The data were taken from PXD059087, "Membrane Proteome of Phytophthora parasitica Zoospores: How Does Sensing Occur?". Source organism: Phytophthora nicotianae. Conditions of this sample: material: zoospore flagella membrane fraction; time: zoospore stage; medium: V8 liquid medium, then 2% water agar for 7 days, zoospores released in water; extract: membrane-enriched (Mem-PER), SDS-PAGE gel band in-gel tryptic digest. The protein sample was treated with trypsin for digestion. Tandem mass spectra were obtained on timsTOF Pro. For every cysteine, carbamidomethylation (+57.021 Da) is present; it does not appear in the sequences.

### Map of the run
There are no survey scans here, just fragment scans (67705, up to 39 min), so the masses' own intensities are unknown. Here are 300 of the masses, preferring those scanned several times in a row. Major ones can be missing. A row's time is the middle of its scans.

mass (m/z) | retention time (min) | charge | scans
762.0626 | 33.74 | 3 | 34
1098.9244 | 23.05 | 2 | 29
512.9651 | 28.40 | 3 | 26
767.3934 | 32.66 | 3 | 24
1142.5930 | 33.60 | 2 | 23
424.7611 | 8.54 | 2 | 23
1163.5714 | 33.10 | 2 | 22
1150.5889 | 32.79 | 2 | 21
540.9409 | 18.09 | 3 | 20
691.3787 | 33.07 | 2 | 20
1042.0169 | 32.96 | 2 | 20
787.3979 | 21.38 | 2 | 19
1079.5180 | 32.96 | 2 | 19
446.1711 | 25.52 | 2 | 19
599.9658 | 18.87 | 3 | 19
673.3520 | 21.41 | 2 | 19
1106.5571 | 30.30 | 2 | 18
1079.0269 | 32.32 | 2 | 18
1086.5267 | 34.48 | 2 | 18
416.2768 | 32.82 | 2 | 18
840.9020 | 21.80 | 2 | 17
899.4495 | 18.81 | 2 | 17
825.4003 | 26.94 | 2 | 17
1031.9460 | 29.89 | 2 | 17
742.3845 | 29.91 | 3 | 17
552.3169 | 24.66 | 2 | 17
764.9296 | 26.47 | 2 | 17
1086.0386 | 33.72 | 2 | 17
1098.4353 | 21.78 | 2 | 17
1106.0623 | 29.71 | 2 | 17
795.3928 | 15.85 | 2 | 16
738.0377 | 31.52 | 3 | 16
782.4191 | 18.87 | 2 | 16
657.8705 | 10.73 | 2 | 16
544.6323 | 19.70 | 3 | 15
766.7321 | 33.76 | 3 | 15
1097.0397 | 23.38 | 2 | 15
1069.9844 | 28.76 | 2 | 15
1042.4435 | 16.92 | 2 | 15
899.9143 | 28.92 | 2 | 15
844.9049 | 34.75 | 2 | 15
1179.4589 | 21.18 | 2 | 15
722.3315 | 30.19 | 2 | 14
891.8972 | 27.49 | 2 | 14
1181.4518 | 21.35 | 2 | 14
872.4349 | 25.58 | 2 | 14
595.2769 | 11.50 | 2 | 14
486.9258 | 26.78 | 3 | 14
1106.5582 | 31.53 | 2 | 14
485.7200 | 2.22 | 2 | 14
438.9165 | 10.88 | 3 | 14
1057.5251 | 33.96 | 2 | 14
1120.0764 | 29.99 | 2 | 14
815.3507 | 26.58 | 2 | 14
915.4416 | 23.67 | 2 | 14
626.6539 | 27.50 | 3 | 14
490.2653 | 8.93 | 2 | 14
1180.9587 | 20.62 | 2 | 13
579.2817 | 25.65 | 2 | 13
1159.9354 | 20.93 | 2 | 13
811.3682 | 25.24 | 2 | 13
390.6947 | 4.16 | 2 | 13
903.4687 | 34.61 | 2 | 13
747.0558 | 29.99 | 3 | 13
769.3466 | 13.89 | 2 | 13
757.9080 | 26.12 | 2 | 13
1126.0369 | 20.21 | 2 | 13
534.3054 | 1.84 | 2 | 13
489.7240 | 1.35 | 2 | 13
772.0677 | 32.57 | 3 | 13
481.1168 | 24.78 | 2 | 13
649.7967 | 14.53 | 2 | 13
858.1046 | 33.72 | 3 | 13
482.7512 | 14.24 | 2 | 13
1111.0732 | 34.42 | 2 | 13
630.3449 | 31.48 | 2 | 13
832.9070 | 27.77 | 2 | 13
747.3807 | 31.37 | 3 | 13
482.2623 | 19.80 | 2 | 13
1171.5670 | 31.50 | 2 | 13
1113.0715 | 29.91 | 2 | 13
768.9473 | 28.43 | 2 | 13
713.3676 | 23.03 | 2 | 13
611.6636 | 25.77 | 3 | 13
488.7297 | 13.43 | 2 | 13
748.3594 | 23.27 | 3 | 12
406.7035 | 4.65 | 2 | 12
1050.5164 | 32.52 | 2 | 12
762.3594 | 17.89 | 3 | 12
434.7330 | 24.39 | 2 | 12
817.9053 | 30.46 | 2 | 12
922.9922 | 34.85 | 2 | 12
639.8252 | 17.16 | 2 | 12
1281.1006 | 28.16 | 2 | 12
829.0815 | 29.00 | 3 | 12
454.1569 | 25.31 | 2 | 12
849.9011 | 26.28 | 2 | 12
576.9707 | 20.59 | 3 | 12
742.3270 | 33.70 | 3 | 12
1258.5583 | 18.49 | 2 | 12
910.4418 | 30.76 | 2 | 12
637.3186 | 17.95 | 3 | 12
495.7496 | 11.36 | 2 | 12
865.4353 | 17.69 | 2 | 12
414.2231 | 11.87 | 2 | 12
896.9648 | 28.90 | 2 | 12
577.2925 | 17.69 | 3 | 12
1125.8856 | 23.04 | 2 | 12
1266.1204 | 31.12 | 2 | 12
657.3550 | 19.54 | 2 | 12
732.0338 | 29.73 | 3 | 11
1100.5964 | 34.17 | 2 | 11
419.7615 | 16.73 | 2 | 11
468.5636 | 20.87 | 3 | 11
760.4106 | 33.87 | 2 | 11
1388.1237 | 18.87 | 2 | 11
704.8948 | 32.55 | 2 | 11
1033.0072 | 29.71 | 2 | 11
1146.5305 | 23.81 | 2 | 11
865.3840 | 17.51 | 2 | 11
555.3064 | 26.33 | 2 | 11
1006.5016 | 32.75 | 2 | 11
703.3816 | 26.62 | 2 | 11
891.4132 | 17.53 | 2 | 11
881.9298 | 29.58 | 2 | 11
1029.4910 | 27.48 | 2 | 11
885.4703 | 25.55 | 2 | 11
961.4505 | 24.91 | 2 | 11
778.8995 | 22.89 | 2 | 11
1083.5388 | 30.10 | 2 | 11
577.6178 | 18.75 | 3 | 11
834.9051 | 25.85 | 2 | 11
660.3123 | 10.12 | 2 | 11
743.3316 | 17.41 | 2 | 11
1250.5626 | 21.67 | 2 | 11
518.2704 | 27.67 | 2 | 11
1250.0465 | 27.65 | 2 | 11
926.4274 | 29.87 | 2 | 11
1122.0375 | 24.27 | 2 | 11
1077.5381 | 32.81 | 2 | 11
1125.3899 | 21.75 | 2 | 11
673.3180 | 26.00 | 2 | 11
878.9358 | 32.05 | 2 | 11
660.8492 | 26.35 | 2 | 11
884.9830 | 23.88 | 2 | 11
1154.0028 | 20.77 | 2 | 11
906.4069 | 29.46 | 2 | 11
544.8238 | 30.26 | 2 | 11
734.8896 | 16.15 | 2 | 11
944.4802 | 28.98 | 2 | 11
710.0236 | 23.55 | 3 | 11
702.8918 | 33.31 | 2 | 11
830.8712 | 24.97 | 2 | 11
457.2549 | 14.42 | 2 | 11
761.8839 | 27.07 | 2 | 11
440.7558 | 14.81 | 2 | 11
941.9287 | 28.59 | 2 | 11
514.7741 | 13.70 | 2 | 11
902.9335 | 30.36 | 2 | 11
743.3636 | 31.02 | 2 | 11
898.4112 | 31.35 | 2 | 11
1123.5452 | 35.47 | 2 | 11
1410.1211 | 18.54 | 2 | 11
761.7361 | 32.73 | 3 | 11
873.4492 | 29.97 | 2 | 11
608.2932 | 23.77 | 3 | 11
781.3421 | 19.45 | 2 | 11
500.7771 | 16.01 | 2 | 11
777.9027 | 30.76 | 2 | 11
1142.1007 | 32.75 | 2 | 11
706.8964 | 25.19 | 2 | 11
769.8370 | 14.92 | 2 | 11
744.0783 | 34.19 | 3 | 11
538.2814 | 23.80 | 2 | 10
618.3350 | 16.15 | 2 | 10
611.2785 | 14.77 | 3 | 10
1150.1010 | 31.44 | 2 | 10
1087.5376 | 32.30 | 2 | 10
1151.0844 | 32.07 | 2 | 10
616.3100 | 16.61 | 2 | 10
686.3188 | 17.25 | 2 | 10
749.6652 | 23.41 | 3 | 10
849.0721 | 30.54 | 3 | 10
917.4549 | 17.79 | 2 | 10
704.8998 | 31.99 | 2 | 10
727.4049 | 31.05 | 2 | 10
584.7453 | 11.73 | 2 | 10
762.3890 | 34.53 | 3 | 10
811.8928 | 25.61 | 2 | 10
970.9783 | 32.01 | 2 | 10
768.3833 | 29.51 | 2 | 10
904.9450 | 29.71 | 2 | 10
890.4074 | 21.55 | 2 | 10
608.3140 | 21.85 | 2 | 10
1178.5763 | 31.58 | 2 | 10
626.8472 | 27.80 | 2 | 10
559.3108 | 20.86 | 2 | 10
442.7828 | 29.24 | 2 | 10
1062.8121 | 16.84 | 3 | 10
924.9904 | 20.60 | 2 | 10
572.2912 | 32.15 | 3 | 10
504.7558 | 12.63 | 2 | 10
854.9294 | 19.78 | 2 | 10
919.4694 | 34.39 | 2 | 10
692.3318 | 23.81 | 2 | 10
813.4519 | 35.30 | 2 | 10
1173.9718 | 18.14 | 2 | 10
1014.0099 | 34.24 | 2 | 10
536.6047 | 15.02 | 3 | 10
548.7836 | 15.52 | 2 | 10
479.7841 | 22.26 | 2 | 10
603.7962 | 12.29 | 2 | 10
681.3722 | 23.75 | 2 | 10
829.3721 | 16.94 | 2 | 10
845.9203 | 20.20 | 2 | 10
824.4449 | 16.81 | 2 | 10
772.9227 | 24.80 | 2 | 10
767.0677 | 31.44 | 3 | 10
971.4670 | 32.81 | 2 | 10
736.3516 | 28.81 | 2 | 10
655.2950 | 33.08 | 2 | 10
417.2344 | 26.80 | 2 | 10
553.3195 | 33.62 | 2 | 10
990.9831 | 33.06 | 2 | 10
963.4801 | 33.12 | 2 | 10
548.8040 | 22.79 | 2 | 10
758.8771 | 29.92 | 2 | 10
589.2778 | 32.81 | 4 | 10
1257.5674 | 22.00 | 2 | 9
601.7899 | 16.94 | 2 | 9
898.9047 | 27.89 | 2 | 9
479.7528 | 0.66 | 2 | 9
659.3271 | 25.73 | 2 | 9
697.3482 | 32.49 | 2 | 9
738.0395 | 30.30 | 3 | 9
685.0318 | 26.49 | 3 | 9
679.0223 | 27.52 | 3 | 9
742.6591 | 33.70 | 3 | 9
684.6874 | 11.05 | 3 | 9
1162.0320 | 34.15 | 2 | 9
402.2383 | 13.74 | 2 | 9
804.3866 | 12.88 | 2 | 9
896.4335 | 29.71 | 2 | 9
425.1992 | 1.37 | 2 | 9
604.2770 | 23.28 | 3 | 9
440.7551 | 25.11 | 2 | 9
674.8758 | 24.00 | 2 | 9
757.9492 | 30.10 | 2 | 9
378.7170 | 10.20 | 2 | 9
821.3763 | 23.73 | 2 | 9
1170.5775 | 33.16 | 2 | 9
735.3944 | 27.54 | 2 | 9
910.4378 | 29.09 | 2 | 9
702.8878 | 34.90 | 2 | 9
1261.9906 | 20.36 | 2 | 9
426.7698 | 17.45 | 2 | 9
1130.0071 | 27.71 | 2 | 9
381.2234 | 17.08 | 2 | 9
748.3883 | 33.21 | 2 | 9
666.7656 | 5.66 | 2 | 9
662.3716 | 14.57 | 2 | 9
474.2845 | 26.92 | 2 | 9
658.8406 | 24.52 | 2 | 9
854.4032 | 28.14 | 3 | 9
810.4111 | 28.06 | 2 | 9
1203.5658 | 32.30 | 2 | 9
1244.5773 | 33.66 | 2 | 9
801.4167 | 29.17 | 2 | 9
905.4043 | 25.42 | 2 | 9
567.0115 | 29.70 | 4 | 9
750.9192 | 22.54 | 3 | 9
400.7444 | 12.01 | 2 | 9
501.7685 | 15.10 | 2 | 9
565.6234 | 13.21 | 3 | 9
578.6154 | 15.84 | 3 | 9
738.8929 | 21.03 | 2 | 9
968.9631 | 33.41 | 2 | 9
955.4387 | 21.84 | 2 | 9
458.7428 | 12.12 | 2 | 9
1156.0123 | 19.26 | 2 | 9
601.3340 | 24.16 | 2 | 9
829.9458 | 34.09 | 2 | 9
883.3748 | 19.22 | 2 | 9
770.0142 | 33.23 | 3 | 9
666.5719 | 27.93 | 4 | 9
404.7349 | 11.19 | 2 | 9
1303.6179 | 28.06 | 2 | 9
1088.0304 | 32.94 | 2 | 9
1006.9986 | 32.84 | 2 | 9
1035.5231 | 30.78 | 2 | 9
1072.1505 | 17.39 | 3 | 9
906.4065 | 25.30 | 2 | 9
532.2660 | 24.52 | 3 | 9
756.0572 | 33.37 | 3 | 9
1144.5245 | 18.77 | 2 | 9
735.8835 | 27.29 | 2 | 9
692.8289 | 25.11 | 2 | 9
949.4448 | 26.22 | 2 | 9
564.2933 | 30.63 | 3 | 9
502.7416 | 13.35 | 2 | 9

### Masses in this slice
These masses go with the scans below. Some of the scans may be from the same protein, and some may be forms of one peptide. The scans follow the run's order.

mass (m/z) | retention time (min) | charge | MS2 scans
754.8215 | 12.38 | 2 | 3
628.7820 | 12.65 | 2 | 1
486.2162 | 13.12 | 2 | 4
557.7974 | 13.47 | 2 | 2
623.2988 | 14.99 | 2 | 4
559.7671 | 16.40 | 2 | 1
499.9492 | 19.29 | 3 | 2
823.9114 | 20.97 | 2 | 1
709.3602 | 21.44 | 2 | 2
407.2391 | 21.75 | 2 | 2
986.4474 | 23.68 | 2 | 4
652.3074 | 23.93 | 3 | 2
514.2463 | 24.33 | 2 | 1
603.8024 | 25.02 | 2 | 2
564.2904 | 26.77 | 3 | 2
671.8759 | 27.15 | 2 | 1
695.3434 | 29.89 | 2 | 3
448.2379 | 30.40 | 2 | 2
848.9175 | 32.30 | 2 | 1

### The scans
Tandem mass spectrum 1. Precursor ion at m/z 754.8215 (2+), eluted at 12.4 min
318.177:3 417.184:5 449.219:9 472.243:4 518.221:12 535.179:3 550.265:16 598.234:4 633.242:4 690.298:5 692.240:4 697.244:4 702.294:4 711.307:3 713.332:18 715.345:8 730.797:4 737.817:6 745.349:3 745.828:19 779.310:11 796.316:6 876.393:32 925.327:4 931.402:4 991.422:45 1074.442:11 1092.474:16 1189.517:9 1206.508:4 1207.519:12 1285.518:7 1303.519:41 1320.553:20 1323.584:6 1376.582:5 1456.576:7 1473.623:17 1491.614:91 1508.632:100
Best hit: STNNTDYYTMGNK - firm, 99%
Peak assignments:
m/z 318.177: y3
m/z 449.219: y4
m/z 550.265: y5
m/z 713.332: y6
m/z 876.393: y7
m/z 991.422: y8
m/z 1092.474: y9
m/z 1206.508: y10
m/z 1320.553: y11
m/z 711.307: y12 2+
m/z 518.221: b5
m/z 633.242: b6
m/z 796.316: b7
m/z 1303.519: y11-NH3
m/z 702.294: y12-H2O 2+
m/z 1508.632: precursor

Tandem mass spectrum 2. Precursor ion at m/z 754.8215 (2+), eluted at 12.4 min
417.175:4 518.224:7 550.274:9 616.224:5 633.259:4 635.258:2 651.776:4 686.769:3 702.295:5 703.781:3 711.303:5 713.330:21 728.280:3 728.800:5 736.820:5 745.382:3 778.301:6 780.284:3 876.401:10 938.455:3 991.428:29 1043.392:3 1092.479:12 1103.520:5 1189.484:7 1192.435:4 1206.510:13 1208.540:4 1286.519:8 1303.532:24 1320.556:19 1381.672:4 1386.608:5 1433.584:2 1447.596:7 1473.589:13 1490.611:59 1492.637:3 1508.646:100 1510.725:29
The same precursor as scan 1 and at about the same time. The peaks in common include scan 1's y5, y6, y7, y8, y9, y10, y11 and y12 2+.
Best hit: STNNTDYYTMGNK - firm, 99%
Peak assignments:
m/z 550.274: y5
m/z 713.330: y6
m/z 876.401: y7
m/z 991.428: y8
m/z 1092.479: y9
m/z 1206.510: y10
m/z 1320.556: y11
m/z 711.303: y12 2+
m/z 417.175: b4
m/z 518.224: b5
m/z 633.259: b6
m/z 1189.484: y10-NH3
m/z 1303.532: y11-NH3
m/z 651.776: y11-H2O 2+
m/z 702.295: y12-H2O 2+
m/z 616.224: b6-NH3
m/z 778.301: b7-H2O
m/z 1043.392: b9-NH3
m/z 1508.646: precursor

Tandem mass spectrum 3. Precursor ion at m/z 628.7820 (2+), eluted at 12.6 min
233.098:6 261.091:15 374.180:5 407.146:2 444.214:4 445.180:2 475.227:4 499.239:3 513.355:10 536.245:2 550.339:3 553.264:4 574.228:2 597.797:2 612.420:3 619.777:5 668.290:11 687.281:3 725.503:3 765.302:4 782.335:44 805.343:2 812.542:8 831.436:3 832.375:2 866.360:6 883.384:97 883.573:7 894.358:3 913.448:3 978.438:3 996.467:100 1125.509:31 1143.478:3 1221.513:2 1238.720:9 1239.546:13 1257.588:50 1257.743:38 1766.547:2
Best hit: MEITNDNEYK - firm, 99%
Peak assignments:
m/z 553.264: y4
m/z 668.290: y5
m/z 782.335: y6
m/z 883.384: y7
m/z 996.467: y8
m/z 1125.509: y9
m/z 261.091: b2
m/z 374.180: b3
m/z 475.227: b4
m/z 765.302: y6-NH3
m/z 866.360: y7-NH3
m/z 233.098: a2
m/z 619.777: precursor-H2O 2+
m/z 444.214: int(ITND)

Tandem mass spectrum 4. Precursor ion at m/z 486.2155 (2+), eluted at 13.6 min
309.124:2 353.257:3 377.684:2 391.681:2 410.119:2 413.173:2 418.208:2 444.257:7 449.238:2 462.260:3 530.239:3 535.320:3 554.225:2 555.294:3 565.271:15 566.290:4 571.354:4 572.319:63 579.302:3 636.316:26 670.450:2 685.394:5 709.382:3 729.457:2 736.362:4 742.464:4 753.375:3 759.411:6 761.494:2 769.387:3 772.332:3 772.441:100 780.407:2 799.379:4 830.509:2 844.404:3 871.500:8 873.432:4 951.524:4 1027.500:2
Best hit: DGYAFNER - firm, 99%
Peak assignments:
m/z 418.208: y3
m/z 565.271: y4
m/z 636.316: y5
m/z 799.379: y6
m/z 554.225: b5
m/z 391.681: y6-NH3 2+

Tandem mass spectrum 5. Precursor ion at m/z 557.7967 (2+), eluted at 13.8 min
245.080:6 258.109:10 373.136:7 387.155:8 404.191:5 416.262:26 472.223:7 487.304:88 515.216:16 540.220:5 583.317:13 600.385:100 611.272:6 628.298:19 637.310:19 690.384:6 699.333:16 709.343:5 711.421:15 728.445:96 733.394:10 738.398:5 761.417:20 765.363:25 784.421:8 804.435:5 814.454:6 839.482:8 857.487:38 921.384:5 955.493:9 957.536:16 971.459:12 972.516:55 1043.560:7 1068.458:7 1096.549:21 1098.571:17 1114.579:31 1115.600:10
Best hit: AADEQLALQR - firm, 99%
Peak assignments:
m/z 416.262: y3
m/z 487.304: y4
m/z 600.385: y5
m/z 728.445: y6
m/z 857.487: y7
m/z 972.516: y8
m/z 1043.560: y9
m/z 258.109: b3
m/z 387.155: b4
m/z 515.216: b5
m/z 628.298: b6
m/z 699.333: b7
m/z 711.421: y6-NH3
m/z 839.482: y7-H2O
m/z 955.493: y8-NH3
m/z 611.272: b6-NH3
m/z 245.080: int(DE)
m/z 373.136: int(DEQ)

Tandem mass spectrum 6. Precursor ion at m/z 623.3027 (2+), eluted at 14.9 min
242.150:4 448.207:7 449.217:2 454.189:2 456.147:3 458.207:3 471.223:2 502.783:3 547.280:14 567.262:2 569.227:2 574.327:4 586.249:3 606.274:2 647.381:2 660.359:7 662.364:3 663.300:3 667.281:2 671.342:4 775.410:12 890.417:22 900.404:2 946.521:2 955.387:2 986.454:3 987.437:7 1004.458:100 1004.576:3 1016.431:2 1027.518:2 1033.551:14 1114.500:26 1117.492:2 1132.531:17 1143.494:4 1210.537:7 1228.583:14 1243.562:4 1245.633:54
Best hit: LQNDDLVDDAK - firm, 99%
Peak assignments:
m/z 448.207: y4
m/z 547.280: y5
m/z 660.359: y6
m/z 890.417: y8
m/z 1004.458: y9
m/z 1132.531: y10
m/z 242.150: b2
m/z 471.223: b4
m/z 586.249: b5
m/z 986.454: y9-H2O
m/z 987.437: y9-NH3
m/z 1114.500: y10-H2O
m/z 454.189: b4-NH3
m/z 569.227: b5-NH3

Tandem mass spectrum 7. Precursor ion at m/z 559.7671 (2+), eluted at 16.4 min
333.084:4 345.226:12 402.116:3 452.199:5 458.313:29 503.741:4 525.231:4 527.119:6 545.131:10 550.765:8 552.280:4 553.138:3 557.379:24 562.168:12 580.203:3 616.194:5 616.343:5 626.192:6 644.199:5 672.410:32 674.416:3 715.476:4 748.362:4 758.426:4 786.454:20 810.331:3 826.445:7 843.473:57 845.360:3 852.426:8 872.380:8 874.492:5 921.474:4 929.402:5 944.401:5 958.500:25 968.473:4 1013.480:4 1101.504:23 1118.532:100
Best hit: CDGNDVLAVR - firm, 99%
Peak assignments:
m/z 345.226: y3
m/z 458.313: y4
m/z 557.379: y5
m/z 672.410: y6
m/z 786.454: y7
m/z 843.473: y8
m/z 958.500: y9
m/z 333.084: b3
m/z 562.168: b5
m/z 845.360: b8
m/z 944.401: b9
m/z 826.445: y8-NH3
m/z 545.131: b5-NH3
m/z 644.199: b6-NH3
m/z 550.765: precursor-H2O 2+
m/z 1118.532: precursor

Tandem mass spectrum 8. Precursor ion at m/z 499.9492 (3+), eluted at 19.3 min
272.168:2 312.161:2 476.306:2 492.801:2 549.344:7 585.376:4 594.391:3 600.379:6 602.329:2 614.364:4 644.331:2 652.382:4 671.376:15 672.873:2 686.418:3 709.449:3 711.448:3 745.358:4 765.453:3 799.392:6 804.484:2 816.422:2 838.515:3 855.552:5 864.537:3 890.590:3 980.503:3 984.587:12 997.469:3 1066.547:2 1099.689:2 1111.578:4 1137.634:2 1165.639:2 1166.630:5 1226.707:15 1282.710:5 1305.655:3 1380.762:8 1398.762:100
Best hit: VGDEIEVRPGIVSK - firm, 99%
Peak assignments:
m/z 600.379: y6
m/z 855.552: y8
m/z 984.587: y9
m/z 492.801: y9 2+
m/z 549.344: y10 2+
m/z 1226.707: y11
m/z 671.376: y12 2+
m/z 1398.762: y13
m/z 1165.639: b11
m/z 838.515: y8-NH3
m/z 1380.762: y13-H2O
m/z 1137.634: a11

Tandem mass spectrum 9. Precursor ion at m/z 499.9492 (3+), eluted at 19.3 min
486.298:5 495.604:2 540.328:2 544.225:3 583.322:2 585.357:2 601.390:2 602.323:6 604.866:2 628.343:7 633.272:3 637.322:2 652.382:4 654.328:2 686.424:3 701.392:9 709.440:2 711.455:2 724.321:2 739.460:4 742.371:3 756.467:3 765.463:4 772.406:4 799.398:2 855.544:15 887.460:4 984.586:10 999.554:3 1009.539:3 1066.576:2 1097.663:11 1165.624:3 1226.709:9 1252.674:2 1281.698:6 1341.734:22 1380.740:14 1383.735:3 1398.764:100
Same precursor as scan 8 and at about the same time. Shared peaks include scan 8's b11, y8, y9, y11 and y13.
Best hit: VGDEIEVRPGIVSK - firm, 99%
Peak assignments:
m/z 756.467: y7
m/z 855.544: y8
m/z 984.586: y9
m/z 1097.663: y10
m/z 1226.709: y11
m/z 1341.734: y12
m/z 1398.764: y13
m/z 742.371: b7
m/z 1165.624: b11
m/z 583.322: b11 2+
m/z 486.298: y5-NH3
m/z 739.460: y7-NH3
m/z 540.328: y10-H2O 2+
m/z 1380.740: y13-H2O

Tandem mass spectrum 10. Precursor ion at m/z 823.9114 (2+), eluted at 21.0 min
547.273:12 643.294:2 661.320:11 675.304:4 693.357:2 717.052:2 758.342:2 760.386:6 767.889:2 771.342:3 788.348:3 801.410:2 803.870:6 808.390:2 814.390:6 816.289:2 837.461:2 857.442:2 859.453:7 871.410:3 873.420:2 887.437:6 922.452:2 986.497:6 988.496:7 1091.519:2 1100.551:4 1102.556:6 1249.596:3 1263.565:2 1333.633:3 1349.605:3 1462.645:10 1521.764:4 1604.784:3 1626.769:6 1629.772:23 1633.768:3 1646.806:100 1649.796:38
Best hit: LAISCNEVVNPSSEK - firm, 99%
Peak assignments:
m/z 547.273: y5
m/z 661.320: y6
m/z 760.386: y7
m/z 859.453: y8
m/z 988.496: y9
m/z 1102.556: y10
m/z 1349.605: y12
m/z 675.304: y12 2+
m/z 887.437: b8
m/z 986.497: b9
m/z 1100.551: b10
m/z 771.342: b7-NH3
m/z 1646.806: precursor

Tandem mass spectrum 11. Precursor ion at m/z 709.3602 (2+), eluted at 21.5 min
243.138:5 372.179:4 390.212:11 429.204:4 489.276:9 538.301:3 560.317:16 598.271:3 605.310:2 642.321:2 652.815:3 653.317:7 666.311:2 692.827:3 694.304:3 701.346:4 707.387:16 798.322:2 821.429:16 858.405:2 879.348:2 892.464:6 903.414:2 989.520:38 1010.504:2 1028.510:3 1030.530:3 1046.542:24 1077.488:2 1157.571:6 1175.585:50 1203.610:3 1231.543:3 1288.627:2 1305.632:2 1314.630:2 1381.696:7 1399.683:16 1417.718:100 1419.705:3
Best hit: LEEGPANFAVTNR - firm, 99%
Peak assignments:
m/z 390.212: y3
m/z 489.276: y4
m/z 560.317: y5
m/z 707.387: y6
m/z 821.429: y7
m/z 892.464: y8
m/z 989.520: y9
m/z 1046.542: y10
m/z 1175.585: y11
m/z 652.815: y12 2+
m/z 243.138: b2
m/z 372.179: b3
m/z 429.204: b4
m/z 858.405: b8
m/z 1028.510: b10
m/z 1157.571: y11-H2O
m/z 694.304: b7-NH3
m/z 1010.504: b10-H2O
m/z 1417.718: precursor

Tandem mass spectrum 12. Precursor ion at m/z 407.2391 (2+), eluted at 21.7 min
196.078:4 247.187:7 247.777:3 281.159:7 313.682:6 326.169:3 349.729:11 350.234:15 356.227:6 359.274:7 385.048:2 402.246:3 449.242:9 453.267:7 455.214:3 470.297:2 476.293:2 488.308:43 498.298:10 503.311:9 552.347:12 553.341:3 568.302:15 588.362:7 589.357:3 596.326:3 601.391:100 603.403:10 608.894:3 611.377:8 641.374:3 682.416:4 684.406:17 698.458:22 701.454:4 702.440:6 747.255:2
Best hit: DPIELVK - fair, 80%; another sequence or form - speculative, 20%
Peak assignments:
m/z 488.308: y4
m/z 601.391: y5
m/z 698.458: y6
m/z 349.729: y6 2+
m/z 326.169: b3
m/z 455.214: b4
m/z 568.302: b5
m/z 470.297: y4-H2O

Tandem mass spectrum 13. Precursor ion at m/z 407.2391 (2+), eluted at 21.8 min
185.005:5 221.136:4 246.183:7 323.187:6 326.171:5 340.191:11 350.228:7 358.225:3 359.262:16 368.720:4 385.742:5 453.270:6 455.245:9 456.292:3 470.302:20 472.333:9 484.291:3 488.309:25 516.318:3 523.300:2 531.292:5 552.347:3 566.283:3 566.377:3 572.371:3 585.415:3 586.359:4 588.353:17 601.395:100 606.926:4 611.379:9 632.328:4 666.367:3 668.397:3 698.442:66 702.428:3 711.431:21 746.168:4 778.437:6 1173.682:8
Best hit: DPIELVK - good, 90%
Peak assignments:
m/z 246.183: y2
m/z 359.262: y3
m/z 488.309: y4
m/z 601.395: y5
m/z 698.442: y6
m/z 326.171: b3
m/z 470.302: y4-H2O
m/z 453.270: int(PIEL)

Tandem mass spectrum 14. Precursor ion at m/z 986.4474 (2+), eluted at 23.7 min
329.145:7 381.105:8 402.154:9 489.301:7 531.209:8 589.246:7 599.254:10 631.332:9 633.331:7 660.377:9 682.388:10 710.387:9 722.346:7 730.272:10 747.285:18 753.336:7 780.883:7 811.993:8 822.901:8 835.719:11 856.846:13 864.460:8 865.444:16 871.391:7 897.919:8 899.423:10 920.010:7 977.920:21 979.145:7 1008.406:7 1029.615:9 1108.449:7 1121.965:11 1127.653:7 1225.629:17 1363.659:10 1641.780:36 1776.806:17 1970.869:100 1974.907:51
Best hit: DSEAQTDPYTPDYTIQK - good, 90%
Peak assignments:
m/z 489.301: y4
m/z 864.460: y7
m/z 1225.629: y10
m/z 531.209: b5
m/z 747.285: b7
m/z 1108.449: b10
m/z 730.272: b7-NH3
m/z 977.920: precursor-NH3 2+

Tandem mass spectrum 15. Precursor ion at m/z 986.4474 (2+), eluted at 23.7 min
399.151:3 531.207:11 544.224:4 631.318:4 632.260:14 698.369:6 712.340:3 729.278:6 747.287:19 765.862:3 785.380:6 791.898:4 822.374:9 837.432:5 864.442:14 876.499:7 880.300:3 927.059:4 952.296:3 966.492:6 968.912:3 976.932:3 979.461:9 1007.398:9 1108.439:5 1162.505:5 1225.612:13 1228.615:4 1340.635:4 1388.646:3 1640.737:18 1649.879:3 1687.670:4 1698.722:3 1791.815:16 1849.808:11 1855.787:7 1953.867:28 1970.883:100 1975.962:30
Same precursor as scan 14 and at about the same time. Shared peaks include that scan's b5, b7, b10, y7 and y10.
Best hit: DSEAQTDPYTPDYTIQK - good, 90%
Peak assignments:
m/z 864.442: y7
m/z 1225.612: y10
m/z 1340.635: y11
m/z 785.380: y13 2+
m/z 531.207: b5
m/z 632.260: b6
m/z 747.287: b7
m/z 1007.398: b9
m/z 1108.439: b10
m/z 712.340: y12-H2O 2+
m/z 729.278: b7-H2O

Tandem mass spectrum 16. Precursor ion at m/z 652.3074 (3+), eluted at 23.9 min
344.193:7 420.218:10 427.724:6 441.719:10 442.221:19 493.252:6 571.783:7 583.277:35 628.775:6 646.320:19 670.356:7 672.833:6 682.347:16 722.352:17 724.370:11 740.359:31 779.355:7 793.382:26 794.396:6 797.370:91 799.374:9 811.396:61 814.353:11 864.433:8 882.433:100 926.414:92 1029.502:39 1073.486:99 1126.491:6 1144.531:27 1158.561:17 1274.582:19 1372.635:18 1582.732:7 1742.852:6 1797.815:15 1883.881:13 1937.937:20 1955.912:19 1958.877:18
Best hit: ASGKPDPSAAFEDVYTDGK - firm, 99%
Peak assignments:
m/z 583.277: y5
m/z 682.347: y6
m/z 797.370: y7
m/z 926.414: y8
m/z 1073.486: y9
m/z 1144.531: y10
m/z 1883.881: y18
m/z 344.193: b4
m/z 740.359: b8
m/z 811.396: b9
m/z 882.433: b10
m/z 441.719: b10 2+
m/z 1029.502: b11
m/z 1158.561: b12
m/z 1372.635: b14
m/z 779.355: y7-H2O
m/z 1126.491: y10-H2O
m/z 722.352: b8-H2O
m/z 793.382: b9-H2O
m/z 864.433: b10-H2O
m/z 628.775: b13-NH3 2+

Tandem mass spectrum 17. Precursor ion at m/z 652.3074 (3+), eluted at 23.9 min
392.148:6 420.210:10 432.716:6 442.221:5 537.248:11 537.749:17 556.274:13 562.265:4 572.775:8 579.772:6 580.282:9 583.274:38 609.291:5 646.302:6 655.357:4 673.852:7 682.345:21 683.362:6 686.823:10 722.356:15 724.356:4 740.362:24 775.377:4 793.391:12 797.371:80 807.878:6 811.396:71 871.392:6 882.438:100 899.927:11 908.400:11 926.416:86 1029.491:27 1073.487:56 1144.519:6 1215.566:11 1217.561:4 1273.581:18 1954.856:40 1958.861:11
Same precursor as scan 16 and at about the same time. Recurring here: scan 16's b10, b11, y5, y6, y7, y8, y9 and y10.
Best hit: ASGKPDPSAAFEDVYTDGK - firm, 99%
Peak assignments:
m/z 420.210: y4
m/z 583.274: y5
m/z 682.345: y6
m/z 797.371: y7
m/z 926.416: y8
m/z 1073.487: y9
m/z 537.248: y9 2+
m/z 1144.519: y10
m/z 1215.566: y11
m/z 556.274: b6
m/z 740.362: b8
m/z 811.396: b9
m/z 882.438: b10
m/z 1029.491: b11
m/z 579.772: b12 2+
m/z 1273.581: b13
m/z 686.823: b14 2+
m/z 908.400: y8-H2O
m/z 722.356: b8-H2O
m/z 793.391: b9-H2O
m/z 432.716: b10-H2O 2+
m/z 646.302: precursor-H2O 3+
m/z 392.148: int(FED)

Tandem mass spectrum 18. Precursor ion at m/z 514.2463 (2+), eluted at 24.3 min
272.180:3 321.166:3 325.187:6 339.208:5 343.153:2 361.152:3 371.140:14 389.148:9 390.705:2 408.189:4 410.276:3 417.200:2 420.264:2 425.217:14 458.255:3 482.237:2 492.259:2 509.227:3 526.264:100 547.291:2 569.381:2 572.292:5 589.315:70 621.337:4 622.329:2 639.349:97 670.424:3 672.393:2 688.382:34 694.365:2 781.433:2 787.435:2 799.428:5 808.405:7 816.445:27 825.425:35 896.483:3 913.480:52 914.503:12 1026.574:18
Best hit: DSWITSYR - firm, 99%
Peak assignments:
m/z 425.217: y3
m/z 526.264: y4
m/z 639.349: y5
m/z 825.425: y6
m/z 389.148: b3
m/z 408.189: y3-NH3
m/z 621.337: y5-H2O
m/z 622.329: y5-NH3
m/z 808.405: y6-NH3
m/z 371.140: b3-H2O
m/z 361.152: a3
Another precursor seems to contribute: LPQVPVSMR/2 at m/z 513.80, with y4 492.259, y5 589.315, y6 688.382, y7 816.445

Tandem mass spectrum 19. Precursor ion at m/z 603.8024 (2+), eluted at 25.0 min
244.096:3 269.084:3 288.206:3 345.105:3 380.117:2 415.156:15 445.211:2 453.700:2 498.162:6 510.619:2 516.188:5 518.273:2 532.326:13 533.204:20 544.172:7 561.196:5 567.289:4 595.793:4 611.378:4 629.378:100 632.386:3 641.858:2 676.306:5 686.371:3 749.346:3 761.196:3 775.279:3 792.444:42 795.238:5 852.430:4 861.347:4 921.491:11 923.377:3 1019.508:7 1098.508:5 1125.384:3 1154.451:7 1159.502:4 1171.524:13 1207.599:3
Best hit: GNNEYPPFIR - firm, 99%
Peak assignments:
m/z 288.206: y2
m/z 532.326: y4
m/z 629.378: y5
m/z 792.444: y6
m/z 921.491: y7
m/z 518.273: y8 2+
m/z 415.156: b4
m/z 269.084: b3-NH3
m/z 561.196: b5-NH3
m/z 244.096: int(NE)

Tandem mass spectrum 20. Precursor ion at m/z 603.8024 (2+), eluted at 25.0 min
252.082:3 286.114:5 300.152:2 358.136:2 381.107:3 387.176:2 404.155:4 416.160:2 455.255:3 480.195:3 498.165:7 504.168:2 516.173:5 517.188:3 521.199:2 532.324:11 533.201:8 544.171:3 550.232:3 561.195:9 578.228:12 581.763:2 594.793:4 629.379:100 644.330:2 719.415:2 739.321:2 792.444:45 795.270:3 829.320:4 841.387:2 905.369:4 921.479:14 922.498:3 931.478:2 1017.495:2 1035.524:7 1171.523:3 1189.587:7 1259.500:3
Same precursor as scan 19 and at about the same time. Recurring here: scan 19's y4, y5, y6 and y7.
Best hit: GNNEYPPFIR - firm, 99%
Peak assignments:
m/z 532.324: y4
m/z 629.379: y5
m/z 792.444: y6
m/z 921.479: y7
m/z 1035.524: y8
m/z 286.114: b3
m/z 578.228: b5
m/z 1017.495: y8-H2O
m/z 561.195: b5-NH3
m/z 594.793: precursor-H2O 2+
m/z 358.136: int(NNE)
m/z 521.199: int(NNEY)

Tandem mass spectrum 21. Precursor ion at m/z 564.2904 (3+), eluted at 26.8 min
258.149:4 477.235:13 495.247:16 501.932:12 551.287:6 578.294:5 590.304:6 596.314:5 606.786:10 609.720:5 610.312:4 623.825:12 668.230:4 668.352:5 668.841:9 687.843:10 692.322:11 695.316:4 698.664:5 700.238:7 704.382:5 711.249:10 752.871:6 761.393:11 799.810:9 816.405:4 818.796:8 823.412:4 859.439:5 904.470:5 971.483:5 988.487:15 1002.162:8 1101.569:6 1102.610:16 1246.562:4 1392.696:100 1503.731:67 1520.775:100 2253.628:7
Best hit: AVQGSFLFNHLSDQK - good, 90%
Peak assignments:
m/z 477.235: y4
m/z 988.487: y8
m/z 668.352: y11 2+
m/z 1392.696: y12
m/z 1520.775: y13
m/z 590.304: b6
m/z 1101.569: b10
m/z 551.287: b10 2+
m/z 258.149: y2-NH3
m/z 823.412: y7-H2O
m/z 971.483: y8-NH3
m/z 1503.731: y13-NH3

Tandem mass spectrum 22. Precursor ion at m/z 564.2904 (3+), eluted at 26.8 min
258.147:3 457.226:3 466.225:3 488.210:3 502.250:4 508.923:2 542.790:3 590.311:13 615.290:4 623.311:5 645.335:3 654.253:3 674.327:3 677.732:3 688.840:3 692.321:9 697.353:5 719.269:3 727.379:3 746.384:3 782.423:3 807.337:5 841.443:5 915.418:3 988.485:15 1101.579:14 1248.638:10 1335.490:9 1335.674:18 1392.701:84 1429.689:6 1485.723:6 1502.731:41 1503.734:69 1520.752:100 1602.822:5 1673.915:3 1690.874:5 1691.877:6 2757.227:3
Same precursor as scan 21 and at about the same time. Recurring here: that scan's y8, y12 and y13.
Best hit: AVQGSFLFNHLSDQK - firm, 99%
Peak assignments:
m/z 590.311: y5
m/z 727.379: y6
m/z 988.485: y8
m/z 1101.579: y9
m/z 1248.638: y10
m/z 1335.674: y11
m/z 1392.701: y12
m/z 1520.752: y13
m/z 258.147: y2-NH3
m/z 1502.731: y13-H2O
m/z 1503.734: y13-NH3
m/z 1602.822: y14-NH3

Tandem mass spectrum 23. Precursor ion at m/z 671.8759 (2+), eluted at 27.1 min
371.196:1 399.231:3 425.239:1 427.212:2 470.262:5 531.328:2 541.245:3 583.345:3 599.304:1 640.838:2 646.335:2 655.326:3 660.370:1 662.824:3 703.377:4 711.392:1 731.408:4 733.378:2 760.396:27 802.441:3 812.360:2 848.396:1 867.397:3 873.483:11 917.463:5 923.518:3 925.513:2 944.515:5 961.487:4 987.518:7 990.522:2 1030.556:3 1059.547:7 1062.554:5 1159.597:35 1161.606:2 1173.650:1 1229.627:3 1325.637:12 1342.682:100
Best hit: VALDALGGAEVTAR - good, 90%
Peak assignments:
m/z 703.377: y7
m/z 760.396: y8
m/z 873.483: y9
m/z 944.515: y10
m/z 1059.547: y11
m/z 399.231: b4
m/z 470.262: b5
m/z 583.345: b6
m/z 371.196: int(ALDA)

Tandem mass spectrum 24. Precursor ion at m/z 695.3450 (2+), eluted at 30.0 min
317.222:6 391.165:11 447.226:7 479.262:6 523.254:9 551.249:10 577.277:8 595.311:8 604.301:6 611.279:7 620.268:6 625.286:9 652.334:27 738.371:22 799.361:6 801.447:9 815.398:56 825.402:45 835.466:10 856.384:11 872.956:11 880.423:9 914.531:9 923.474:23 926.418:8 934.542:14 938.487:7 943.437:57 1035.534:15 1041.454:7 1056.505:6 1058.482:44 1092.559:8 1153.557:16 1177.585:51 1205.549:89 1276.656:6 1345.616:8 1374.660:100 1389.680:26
Best hit: AIFDQYGYDGLK - firm, 99%
Peak assignments:
m/z 317.222: y3
m/z 595.311: y5
m/z 652.334: y6
m/z 815.398: y7
m/z 1058.482: y9
m/z 1205.549: y10
m/z 447.226: b4
m/z 1041.454: y9-NH3
m/z 1389.680: precursor
m/z 391.165: int(FDQ)

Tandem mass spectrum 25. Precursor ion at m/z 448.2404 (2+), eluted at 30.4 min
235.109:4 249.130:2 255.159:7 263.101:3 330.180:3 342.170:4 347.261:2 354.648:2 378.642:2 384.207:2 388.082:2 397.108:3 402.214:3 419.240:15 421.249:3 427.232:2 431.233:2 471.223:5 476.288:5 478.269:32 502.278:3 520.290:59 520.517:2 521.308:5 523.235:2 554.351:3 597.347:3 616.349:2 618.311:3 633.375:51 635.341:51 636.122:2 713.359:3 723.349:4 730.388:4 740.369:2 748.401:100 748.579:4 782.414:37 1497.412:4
Best hit: FDITFPR - good, 90%
Peak assignments:
m/z 419.240: y3
m/z 520.290: y4
m/z 633.375: y5
m/z 748.401: y6
m/z 263.101: b2
m/z 402.214: y3-NH3
m/z 502.278: y4-H2O
m/z 616.349: y5-NH3
m/z 730.388: y6-H2O
m/z 235.109: a2

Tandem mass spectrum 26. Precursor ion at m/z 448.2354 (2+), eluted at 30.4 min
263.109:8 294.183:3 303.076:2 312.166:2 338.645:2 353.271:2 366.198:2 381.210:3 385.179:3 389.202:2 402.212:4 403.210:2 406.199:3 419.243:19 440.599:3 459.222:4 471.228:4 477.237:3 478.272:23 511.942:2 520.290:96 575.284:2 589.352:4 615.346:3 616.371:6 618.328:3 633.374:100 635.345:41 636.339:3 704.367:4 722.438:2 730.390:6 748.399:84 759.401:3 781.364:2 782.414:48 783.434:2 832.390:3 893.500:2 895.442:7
The same precursor as scan 25 and at about the same time. Recurring here: scan 25's y3, y4, y5 and y6.
Best hit: FDITFPR - good, 85%; another sequence or form - speculative, 15%
Peak assignments:
m/z 419.243: y3
m/z 520.290: y4
m/z 633.374: y5
m/z 748.399: y6
m/z 477.237: b4
m/z 402.212: y3-NH3
m/z 730.390: y6-H2O
m/z 459.222: b4-H2O

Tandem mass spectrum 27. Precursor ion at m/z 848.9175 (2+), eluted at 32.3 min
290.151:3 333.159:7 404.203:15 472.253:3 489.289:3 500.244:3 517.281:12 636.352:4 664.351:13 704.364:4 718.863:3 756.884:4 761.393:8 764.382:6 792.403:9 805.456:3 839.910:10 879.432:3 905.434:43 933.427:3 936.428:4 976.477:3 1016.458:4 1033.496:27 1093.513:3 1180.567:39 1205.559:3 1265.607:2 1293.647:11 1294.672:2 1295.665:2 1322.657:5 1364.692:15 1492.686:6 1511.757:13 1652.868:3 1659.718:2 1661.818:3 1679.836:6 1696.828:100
Best hit: NAFALFQGSGTEAIDR - firm, 99%
Peak assignments:
m/z 290.151: y2
m/z 704.364: y6
m/z 761.393: y7
m/z 905.434: y9
m/z 1033.496: y10
m/z 1180.567: y11
m/z 1293.647: y12
m/z 1364.692: y13
m/z 1511.757: y14
m/z 333.159: b3
m/z 404.203: b4
m/z 517.281: b5
m/z 664.351: b6
m/z 792.403: b7
m/z 1016.458: y10-NH3
m/z 1205.559: b12-H2O
m/z 489.289: a5
m/z 636.352: a6
m/z 839.910: precursor-H2O 2+

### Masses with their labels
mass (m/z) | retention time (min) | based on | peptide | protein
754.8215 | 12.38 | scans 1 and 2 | STNNTDYYTMGNK | Pyruvate dehydrogenase E1 component subunit alpha (W2KJA7)
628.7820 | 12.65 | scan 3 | MEITNDNEYK | Pyruvate dehydrogenase E1 component subunit alpha (W2KJA7)
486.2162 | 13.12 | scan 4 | DGYAFNER | DnaJ heat shock protein (A0A0W8C9E9)
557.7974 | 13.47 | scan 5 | AADEQLALQR | Cilia- and flagella-associated protein 91 (A0A0W8BZC3)
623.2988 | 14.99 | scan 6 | LQNDDLVDDAK | DnaJ heat shock protein (A0A0W8C9E9)
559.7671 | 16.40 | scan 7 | CDGNDVLAVR | Pyruvate dehydrogenase E1 component subunit alpha (W2KJA7)
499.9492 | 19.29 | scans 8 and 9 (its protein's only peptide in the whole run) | VGDEIEVRPGIVSK | protein-synthesizing GTPase (W2LJ75) (rests on one peptide)
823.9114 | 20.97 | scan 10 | LAISCNEVVNPSSEK | DnaJ heat shock protein (A0A0W8C9E9)
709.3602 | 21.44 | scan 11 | LEEGPANFAVTNR | Pyruvate dehydrogenase E1 component subunit alpha (W2KJA7)
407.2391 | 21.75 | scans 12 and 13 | DPIELVK | Pyruvate dehydrogenase E1 component subunit alpha (W2KJA7)
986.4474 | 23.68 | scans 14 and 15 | DSEAQTDPYTPDYTIQK | Cilia- and flagella-associated protein 91 (A0A0W8BZC3)
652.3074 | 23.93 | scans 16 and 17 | ASGKPDPSAAFEDVYTDGK | Pyruvate dehydrogenase E1 component subunit alpha (W2KJA7)
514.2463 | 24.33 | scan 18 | DSWITSYR | Pyruvate dehydrogenase E1 component subunit alpha (W2KJA7)
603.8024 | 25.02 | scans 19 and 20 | GNNEYPPFIR | Pyruvate dehydrogenase E1 component subunit alpha (W2KJA7)
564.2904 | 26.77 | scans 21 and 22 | AVQGSFLFNHLSDQK | protein-serine/threonine phosphatase (W2KCR3)
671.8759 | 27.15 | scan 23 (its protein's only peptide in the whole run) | VALDALGGAEVTAR | Uncharacterized protein (W2N0S5) (rests on one peptide)
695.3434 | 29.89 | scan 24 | AIFDQYGYDGLK | DnaJ heat shock protein (A0A0W8C9E9)
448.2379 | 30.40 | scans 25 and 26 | FDITFPR | DnaJ heat shock protein (A0A0W8C9E9)
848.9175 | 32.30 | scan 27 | NAFALFQGSGTEAIDR | Cilia- and flagella-associated protein 91 (A0A0W8BZC3)

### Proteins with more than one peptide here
- Scans 1, 2, 3, 7, 11, 13, 16, 17, 18, 19 and 20: 8 peptides of Pyruvate dehydrogenase E1 component subunit alpha (AM587_10014777, W2KJA7). These scans cover residues 44-56, 72-81, 110-117, 240-252, 258-267, 319-325 and 359-387 of its 402 residues. Scan 12 may belong here too.
- Scans 4, 6, 10, 24, 25 and 26: 5 peptides of DnaJ heat shock protein (AM587_10010741, A0A0W8C9E9). These scans cover residues 62-73, 85-92, 160-170, 249-263 and 286-292 of its 307 residues.
- Scans 5, 14, 15 and 27: 3 peptides of Cilia- and flagella-associated protein 91 (AM587_10013631, A0A0W8BZC3). These scans cover residues 135-151, 492-501 and 503-518 of its 704 residues.